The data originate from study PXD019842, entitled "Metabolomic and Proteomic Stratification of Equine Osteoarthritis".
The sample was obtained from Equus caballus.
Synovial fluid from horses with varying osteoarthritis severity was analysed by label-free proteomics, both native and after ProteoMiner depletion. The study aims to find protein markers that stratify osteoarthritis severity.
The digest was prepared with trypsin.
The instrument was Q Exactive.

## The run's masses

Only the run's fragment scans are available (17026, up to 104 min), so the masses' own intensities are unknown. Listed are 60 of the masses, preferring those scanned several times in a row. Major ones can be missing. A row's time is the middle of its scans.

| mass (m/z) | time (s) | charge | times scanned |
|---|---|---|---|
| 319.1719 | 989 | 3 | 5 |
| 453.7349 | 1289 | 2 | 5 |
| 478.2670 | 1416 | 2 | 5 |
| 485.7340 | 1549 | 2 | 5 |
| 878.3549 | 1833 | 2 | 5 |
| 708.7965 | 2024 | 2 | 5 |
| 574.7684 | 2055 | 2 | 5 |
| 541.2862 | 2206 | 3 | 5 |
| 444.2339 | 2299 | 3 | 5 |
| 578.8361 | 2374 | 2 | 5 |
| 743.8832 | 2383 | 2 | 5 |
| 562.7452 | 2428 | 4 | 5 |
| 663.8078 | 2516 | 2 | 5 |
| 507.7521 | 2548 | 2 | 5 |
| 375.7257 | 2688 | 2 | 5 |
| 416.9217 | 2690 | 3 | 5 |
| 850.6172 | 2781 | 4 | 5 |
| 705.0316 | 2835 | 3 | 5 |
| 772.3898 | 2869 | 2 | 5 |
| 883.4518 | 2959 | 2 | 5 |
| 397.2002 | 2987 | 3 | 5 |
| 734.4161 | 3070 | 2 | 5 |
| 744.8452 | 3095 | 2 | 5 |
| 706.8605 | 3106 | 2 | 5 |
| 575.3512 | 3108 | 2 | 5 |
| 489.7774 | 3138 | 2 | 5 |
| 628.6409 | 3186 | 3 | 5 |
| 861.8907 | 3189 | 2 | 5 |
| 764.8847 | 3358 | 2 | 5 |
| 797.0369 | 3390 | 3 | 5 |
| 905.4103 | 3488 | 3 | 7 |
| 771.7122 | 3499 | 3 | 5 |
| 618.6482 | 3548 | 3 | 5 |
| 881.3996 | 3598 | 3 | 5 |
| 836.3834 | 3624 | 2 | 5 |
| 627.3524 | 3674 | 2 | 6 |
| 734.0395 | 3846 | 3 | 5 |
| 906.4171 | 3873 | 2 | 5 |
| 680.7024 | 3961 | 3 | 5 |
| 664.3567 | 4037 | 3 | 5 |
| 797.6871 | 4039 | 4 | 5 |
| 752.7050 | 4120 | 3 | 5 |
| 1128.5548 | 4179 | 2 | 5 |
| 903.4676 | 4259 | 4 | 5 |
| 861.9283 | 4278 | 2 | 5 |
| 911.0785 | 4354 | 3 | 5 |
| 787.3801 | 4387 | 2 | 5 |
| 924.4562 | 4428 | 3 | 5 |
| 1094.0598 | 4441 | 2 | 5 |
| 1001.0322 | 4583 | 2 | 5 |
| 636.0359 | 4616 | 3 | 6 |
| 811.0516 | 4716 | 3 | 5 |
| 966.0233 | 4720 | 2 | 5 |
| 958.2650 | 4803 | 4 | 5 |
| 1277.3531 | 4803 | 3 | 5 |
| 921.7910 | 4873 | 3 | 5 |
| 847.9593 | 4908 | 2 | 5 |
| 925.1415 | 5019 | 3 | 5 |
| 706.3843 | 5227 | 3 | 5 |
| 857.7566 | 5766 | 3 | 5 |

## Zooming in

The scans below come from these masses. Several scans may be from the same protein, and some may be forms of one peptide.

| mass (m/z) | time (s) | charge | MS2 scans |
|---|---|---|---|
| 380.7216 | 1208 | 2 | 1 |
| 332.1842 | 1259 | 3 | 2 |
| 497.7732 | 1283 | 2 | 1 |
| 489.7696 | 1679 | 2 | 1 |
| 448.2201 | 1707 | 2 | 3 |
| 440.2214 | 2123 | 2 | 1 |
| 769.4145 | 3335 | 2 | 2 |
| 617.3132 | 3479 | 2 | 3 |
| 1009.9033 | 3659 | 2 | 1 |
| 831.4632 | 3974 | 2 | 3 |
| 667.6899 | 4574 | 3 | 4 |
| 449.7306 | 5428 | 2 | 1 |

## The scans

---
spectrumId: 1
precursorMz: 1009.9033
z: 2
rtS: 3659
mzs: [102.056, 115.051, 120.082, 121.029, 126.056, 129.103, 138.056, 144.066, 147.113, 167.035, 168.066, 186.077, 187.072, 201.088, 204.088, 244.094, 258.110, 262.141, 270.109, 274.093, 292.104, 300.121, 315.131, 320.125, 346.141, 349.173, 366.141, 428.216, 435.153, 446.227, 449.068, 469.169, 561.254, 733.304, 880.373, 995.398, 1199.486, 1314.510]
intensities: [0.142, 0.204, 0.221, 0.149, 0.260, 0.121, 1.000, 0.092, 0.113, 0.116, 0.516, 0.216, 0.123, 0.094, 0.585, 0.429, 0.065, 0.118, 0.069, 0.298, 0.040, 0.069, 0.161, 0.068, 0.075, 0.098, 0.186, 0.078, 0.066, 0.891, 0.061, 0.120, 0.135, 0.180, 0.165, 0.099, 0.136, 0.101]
Marked peaks: y1 +K = 147.113, y2 +D = 262.141, y3 +S = 349.173, y4 +P = 446.227, y5 +D = 561.254, y7 +GD = 733.304, y8 +F = 880.373, y9 +D = 995.398, y11 +GF = 1199.486, y12 +D = 1314.510, b2 +GG = 115.051, b3 +E = 244.094, b4 +A = 315.131, y1-H2O = 129.103, y4-H2O = 428.216, b6-H2O = 469.169, int GE = 187.072, int EA = 201.088, int GEA = 258.110, int DPS = 300.121, int FDG = 320.125, int DGFD = 435.153, imm(E) = 102.056, imm(F) = 120.082
Sequences that fit: {"GGEAGDAFDGFDFGDDPSDK": "99%"}

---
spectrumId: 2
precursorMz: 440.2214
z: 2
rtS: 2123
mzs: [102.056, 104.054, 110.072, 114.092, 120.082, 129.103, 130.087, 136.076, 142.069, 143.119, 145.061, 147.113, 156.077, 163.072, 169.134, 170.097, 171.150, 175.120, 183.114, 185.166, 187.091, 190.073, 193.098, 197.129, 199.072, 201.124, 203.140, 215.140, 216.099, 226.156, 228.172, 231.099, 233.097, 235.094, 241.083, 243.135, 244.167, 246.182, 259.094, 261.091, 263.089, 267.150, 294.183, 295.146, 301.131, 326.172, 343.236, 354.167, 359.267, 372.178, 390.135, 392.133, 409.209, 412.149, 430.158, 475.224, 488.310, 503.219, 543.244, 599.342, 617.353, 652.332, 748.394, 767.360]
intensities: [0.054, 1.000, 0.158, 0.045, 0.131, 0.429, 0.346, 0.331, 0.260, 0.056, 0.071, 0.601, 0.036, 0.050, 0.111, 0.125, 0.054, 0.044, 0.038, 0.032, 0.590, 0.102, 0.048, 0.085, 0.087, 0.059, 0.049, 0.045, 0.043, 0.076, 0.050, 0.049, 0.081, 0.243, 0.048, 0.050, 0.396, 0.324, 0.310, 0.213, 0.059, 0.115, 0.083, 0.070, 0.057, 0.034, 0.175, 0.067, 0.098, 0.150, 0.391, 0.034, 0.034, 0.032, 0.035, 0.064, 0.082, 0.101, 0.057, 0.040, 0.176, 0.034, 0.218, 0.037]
Marked peaks: y1 +K = 147.113, y2 +V = 246.182, y3 +I = 359.267, y4 +E = 488.310, y5 +E = 617.353, y6 +M = 748.394, b2 +MM = 263.089, b3 +E = 392.133, y1-H2O = 129.103, y1-NH3 = 130.087, y2-H2O = 228.172, y5-H2O = 599.342, a2 = 235.094, int EEI-H2O = 354.167, int EEI = 372.178, int MEE = 390.135, int MEEI = 503.219, imm(E) = 102.056, imm(M) = 104.054
Sequences that fit: {"MMEEIVK": "99%"}

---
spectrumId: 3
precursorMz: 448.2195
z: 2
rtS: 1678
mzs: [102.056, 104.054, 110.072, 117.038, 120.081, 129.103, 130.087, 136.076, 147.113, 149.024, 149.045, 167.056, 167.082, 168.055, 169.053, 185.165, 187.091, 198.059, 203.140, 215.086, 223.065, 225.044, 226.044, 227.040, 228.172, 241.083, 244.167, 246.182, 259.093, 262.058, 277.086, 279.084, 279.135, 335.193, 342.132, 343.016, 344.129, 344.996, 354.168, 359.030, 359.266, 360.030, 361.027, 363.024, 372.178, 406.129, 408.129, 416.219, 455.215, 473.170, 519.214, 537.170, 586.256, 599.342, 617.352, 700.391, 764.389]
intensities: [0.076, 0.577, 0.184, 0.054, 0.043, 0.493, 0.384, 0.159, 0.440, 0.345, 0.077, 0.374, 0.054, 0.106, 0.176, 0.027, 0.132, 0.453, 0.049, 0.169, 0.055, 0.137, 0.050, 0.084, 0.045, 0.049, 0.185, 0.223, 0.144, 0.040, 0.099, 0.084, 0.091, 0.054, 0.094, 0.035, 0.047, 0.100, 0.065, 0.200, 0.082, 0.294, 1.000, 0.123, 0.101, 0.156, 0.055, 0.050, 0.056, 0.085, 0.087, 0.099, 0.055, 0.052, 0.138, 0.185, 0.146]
Against scan 2, this peptide measures about 16.00 Da heavier. The peaks in common include that scan's y1, y2, y3 and y5. Shifted by that mass: scan 2's b2 to 279.084, b3 to 408.129, y6 to 764.389.
Marked peaks: y1 +K = 147.113, y2 +V = 246.182, y3 +I = 359.266, y5 +EE = 617.352, y6 +M[Oxidation] = 764.389, b2 +MM[Oxidation] = 279.084, b3 +E = 408.129, b4 +E = 537.170, y1-H2O = 129.103, y1-NH3 = 130.087, y2-H2O = 228.172, y5-H2O = 599.342, y6-CH4SO = 700.391, b2-CH4SO = 215.086, b3-CH4SO = 344.129, b4-CH4SO = 473.170, b5-CH4SO = 586.256, parent-CH4SO++ = 416.219, int EEI-H2O = 354.168, int EEI = 372.178, int M[Oxidation]EE = 406.129, int M[Oxidation]EEI = 519.214, imm(E) = 102.056, imm(M) = 104.054
Sequences that fit: {"MM[Oxidation]EEIVK": "95%", "M[Oxidation]MEEIVK": "5%"}
The peaks do not settle the modification site.

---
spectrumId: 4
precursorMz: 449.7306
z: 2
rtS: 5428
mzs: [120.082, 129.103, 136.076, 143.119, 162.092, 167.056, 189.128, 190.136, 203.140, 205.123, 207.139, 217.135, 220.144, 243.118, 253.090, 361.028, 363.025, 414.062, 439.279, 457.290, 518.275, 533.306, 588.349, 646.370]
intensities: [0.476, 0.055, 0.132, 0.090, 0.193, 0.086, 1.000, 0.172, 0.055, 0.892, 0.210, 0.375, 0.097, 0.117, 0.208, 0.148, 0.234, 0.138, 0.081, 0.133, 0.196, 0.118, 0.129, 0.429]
Marked peaks: no assignments
Sequences that fit: no reliable match

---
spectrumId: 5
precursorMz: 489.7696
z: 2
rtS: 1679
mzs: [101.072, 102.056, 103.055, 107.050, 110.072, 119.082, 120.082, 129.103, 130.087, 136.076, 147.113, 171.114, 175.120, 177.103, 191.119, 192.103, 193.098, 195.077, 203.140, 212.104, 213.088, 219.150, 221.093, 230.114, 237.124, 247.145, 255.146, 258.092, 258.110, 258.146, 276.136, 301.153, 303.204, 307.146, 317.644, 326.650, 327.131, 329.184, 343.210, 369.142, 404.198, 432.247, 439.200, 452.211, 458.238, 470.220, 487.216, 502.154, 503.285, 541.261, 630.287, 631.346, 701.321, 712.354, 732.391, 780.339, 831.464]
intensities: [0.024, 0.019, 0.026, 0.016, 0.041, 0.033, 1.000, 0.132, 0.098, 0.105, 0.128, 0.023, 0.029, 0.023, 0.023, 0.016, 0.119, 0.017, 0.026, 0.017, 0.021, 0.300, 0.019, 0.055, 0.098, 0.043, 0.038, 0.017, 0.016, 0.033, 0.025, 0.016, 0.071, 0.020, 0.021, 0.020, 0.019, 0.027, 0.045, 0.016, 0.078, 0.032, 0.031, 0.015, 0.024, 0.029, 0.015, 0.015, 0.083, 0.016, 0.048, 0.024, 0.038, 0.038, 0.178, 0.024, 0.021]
Marked peaks: y1 +K = 147.113, y3 +GV = 303.204, y4 +E = 432.247, y5 +A = 503.285, y6 +Q = 631.346, y7 +T = 732.391, y8 +V = 831.464, b2 +FV = 247.145, y1-H2O = 129.103, y1-NH3 = 130.087, b4-H2O = 458.238, a2 = 219.150, int TQ-H2O = 212.104, int TQ = 230.114, int AEG = 258.110, int TQA = 301.153, int VTQ = 329.184, imm(Q) = 101.072, imm(E) = 102.056, imm(F) = 120.082
Sequences that fit: {"FVTQAEGVK": "99%"}

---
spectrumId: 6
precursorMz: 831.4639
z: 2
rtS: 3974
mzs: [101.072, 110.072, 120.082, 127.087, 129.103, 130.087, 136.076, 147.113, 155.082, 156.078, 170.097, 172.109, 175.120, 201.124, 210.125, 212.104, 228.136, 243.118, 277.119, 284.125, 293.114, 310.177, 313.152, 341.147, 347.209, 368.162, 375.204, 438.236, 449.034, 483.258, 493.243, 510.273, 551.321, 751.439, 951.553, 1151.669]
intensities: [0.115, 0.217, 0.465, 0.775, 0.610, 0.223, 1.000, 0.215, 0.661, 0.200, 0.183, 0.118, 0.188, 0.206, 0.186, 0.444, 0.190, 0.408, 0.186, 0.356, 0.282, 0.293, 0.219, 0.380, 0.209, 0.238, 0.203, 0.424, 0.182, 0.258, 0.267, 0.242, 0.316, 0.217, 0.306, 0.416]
Marked peaks: y1 +K = 147.113, y2 +Y = 310.177, y4 +GA = 438.236, y5 +I = 551.321, y7 +SL = 751.439, y9 +TV = 951.553, y11 +TV = 1151.669, b2 +GP = 155.082, b3 +G = 212.104, b4 +E = 341.147, y1-H2O = 129.103, y1-NH3 = 130.087, b6-H2O = 493.243, a2 = 127.087, a4 = 313.152, int TV = 201.124, int PGE = 284.125, imm(Y) = 136.076
Sequences that fit: {"GPGEGLTVTVSLIGAYK": "99%"}

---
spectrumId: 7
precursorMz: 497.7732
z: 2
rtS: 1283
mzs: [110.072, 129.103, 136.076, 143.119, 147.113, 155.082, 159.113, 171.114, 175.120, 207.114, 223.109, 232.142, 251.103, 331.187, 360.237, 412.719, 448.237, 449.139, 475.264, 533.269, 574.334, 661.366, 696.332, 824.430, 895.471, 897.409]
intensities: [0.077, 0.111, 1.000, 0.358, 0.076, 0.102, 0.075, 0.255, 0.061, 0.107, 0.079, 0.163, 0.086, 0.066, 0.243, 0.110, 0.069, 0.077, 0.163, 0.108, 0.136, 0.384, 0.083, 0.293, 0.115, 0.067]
Marked peaks: y1 +K = 147.113, y3 +GR = 360.237, y4 +D = 475.264, y5 +V = 574.334, y6 +S = 661.366, y6++ = 331.187, y7 +Y = 824.430, y7++ = 412.719, y8 +A = 895.471, y8++ = 448.237, b2 +VA = 171.114, y1-H2O = 129.103, a2 = 143.119, int YS-CO = 223.109, int YS = 251.103, imm(Y) = 136.076
Sequences that fit: {"VAYSVDGRK": "99%"}

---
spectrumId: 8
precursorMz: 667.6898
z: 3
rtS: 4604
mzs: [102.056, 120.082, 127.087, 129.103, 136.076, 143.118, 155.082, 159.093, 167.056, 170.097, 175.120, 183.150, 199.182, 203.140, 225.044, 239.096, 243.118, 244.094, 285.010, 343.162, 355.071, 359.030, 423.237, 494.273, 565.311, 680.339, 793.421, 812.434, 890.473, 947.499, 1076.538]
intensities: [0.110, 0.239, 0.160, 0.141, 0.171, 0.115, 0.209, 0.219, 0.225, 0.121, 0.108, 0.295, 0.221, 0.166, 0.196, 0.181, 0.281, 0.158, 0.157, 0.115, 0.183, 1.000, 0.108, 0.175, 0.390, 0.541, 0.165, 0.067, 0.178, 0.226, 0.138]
Marked peaks: y1 +R = 175.120, y3 +FT = 423.237, y4 +A = 494.273, y5 +A = 565.311, y6 +D = 680.339, y7 +I = 793.421, y8 +P = 890.473, y9 +G = 947.499, y10 +E = 1076.538, b7 = 812.434, a2 = 199.182, int GP-CO = 127.087, int GP = 155.082, int QD = 244.094, int QDV = 343.162, imm(E) = 102.056, imm(F) = 120.082, imm(W) = 159.093
Sequences that fit: {"LIQDVWGIEGPIDAAFTR": "99%"}

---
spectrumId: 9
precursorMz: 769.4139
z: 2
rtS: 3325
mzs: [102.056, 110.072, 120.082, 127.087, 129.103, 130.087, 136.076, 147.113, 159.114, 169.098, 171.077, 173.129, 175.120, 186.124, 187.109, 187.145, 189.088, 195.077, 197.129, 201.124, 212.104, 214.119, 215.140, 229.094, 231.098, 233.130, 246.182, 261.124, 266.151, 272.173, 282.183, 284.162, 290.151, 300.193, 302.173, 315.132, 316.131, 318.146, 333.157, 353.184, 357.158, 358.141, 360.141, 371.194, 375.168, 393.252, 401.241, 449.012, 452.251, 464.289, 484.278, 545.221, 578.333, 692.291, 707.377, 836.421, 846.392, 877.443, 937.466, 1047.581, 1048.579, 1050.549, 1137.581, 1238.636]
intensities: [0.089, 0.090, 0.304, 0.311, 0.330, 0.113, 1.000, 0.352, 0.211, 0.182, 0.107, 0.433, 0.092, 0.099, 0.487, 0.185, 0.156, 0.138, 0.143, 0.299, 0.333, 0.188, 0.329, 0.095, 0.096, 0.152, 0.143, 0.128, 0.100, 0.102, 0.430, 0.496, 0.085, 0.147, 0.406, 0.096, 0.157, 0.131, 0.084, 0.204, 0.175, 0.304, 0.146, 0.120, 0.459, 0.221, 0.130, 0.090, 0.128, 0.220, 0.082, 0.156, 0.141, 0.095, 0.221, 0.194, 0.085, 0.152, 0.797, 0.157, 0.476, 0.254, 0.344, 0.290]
Marked peaks: y1 +K = 147.113, y2 +V = 246.182, y3 +F = 393.252, y4 +A = 464.289, y5 +N = 578.333, y6 +E = 707.377, y7 +E = 836.421, y8 +T = 937.466, y9 +I = 1050.549, y10 +S = 1137.581, y11 +T = 1238.636, b2 +VS = 187.109, b3 +I = 300.193, b4 +T = 401.241, y1-H2O = 129.103, y1-NH3 = 130.087, b2-H2O = 169.098, b3-H2O = 282.183, a2 = 159.114, int SIT-H2O = 284.162, int SIT = 302.173, int ENA = 315.132, int NAF = 333.157, int TEE = 360.141, imm(E) = 102.056, imm(F) = 120.082
Sequences that fit: {"VSITSITEENAFVK": "99%"}

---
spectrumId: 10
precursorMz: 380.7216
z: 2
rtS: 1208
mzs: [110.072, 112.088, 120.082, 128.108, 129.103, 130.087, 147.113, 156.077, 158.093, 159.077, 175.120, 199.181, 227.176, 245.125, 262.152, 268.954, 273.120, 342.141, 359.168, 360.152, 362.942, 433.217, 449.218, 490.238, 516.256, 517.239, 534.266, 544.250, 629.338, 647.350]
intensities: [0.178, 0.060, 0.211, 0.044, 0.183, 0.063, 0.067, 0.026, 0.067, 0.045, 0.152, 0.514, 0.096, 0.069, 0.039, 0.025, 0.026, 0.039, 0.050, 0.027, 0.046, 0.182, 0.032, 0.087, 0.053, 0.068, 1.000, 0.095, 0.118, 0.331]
Marked peaks: y1 +R = 175.120, y2 +S = 262.152, y4 +GN = 433.217, y5 +T = 534.266, y6 +L = 647.350, b2 +IL = 227.176, y1-NH3 = 158.093, y2-NH3 = 245.125, y3-NH3 = 359.168, y5-H2O = 516.256, y5-NH3 = 517.239, y6-H2O = 629.338, a2 = 199.181, int TG = 159.077, int TGN = 273.120, int TGNS = 360.152, imm(R-NH3) = 112.088
Sequences that fit: {"ILTGNSR": "99%"}

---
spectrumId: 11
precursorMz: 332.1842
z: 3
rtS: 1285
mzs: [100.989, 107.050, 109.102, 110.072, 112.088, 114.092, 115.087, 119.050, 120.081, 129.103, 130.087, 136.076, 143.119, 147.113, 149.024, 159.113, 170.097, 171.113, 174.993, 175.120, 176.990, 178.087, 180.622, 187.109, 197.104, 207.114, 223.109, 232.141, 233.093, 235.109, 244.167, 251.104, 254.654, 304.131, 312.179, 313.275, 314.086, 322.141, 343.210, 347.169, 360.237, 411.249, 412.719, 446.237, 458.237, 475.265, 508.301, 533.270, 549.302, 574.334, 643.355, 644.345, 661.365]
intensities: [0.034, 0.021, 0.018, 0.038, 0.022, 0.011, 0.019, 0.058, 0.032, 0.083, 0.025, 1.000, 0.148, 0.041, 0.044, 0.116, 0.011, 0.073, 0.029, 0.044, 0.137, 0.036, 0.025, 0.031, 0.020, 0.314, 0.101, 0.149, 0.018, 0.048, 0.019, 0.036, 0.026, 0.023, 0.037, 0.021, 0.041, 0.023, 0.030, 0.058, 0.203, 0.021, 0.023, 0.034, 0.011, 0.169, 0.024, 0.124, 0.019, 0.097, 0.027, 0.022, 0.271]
The same neutral mass as scan 7, at another charge and at about the same time. Shared peaks include that scan's b2, y1, y3, y4, y5, y6 and y7++.
Marked peaks: y1 +K = 147.113, y3 +GR = 360.237, y3++ = 180.622, y4 +D = 475.265, y5 +V = 574.334, y6 +S = 661.365, y7++ +Y = 412.719, b2 +VA = 171.113, y1-H2O = 129.103, y1-NH3 = 130.087, y3-NH3 = 343.210, y4-NH3 = 458.237, y6-H2O = 643.355, y6-NH3 = 644.345, a2 = 143.119, int SV-CO = 159.113, int SV = 187.109, int AY-CO = 207.114, int YS-CO = 223.109, int YS-H2O = 233.093, int AY = 235.109, int YS = 251.104, int AYS-H2O = 304.131, int AYS = 322.141, imm(R-NH3) = 112.088, imm(Y) = 136.076
Sequences that fit: {"VAYSVDGRK": "99%"}

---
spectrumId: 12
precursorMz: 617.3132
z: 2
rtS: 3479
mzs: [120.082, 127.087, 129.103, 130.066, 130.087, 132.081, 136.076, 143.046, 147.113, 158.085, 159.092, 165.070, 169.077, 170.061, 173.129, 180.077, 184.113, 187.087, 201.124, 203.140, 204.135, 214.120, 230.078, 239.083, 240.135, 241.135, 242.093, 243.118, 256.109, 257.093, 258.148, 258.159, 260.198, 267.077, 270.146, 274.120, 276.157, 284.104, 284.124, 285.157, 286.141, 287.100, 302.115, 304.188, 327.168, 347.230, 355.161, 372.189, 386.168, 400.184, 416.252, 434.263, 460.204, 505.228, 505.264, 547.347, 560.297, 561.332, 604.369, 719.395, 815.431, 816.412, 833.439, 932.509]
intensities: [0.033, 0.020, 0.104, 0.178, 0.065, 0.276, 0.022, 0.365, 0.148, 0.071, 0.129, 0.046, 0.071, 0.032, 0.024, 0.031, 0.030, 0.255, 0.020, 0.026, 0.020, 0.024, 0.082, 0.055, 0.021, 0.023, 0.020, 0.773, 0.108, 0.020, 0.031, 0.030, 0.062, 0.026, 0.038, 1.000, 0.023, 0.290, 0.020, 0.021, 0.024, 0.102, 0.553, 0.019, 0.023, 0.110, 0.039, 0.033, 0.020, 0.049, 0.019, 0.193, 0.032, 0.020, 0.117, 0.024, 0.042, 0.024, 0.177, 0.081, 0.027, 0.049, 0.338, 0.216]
Marked peaks: y1 +K = 147.113, y2 +L = 260.198, y3 +S = 347.230, y4 +S = 434.263, y5 +L = 547.347, y6 +G = 604.369, y7 +D = 719.395, y8 +N = 833.439, y9 +V = 932.509, b2 +DW = 302.115, y1-H2O = 129.103, y1-NH3 = 130.087, y4-H2O = 416.252, y8-H2O = 815.431, y8-NH3 = 816.412, b2-H2O = 284.104, a2 = 274.120, int LS-CO = 173.129, int LS = 201.124, int VN = 214.120, int ND = 230.078, int GLS-H2O = 240.135, int GLS = 258.148, int DGL = 286.141, int NDG = 287.100, int VNDG = 386.168, int NDGL = 400.184, imm(W) = 159.092
Sequences that fit: {"DWVNDGLSSLK": "99%"}

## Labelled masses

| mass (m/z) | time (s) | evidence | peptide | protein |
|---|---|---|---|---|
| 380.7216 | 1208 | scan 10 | ILTGNSR | SERPINF1 |
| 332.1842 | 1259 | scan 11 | VAYSVDGRK | MFGE8 |
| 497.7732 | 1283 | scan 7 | VAYSVDGRK | MFGE8 |
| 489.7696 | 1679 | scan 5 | FVTQAEGVK | APOB |
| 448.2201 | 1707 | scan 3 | MM[Oxidation]EEIVK (site uncertain) | FGG |
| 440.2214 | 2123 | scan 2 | MMEEIVK | FGG |
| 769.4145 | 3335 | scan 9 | VSITSITEENAFVK | Complement C5 (A0A9L0RMF3) |
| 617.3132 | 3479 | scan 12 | DWVNDGLSSLK | APOC3 |
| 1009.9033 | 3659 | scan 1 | GGEAGDAFDGFDFGDDPSDK | FGG |
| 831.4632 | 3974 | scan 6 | GPGEGLTVTVSLIGAYK | PCOLCE |
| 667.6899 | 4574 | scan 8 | LIQDVWGIEGPIDAAFTR | VTN |
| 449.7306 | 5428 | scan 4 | unlabelled | - |

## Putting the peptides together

- Scans 1, 2 and 3: 2 peptides of Fibrinogen gamma chain (FGG, F6W2Y1). These scans cover residues 115-121 and 316-335 of its 444 residues.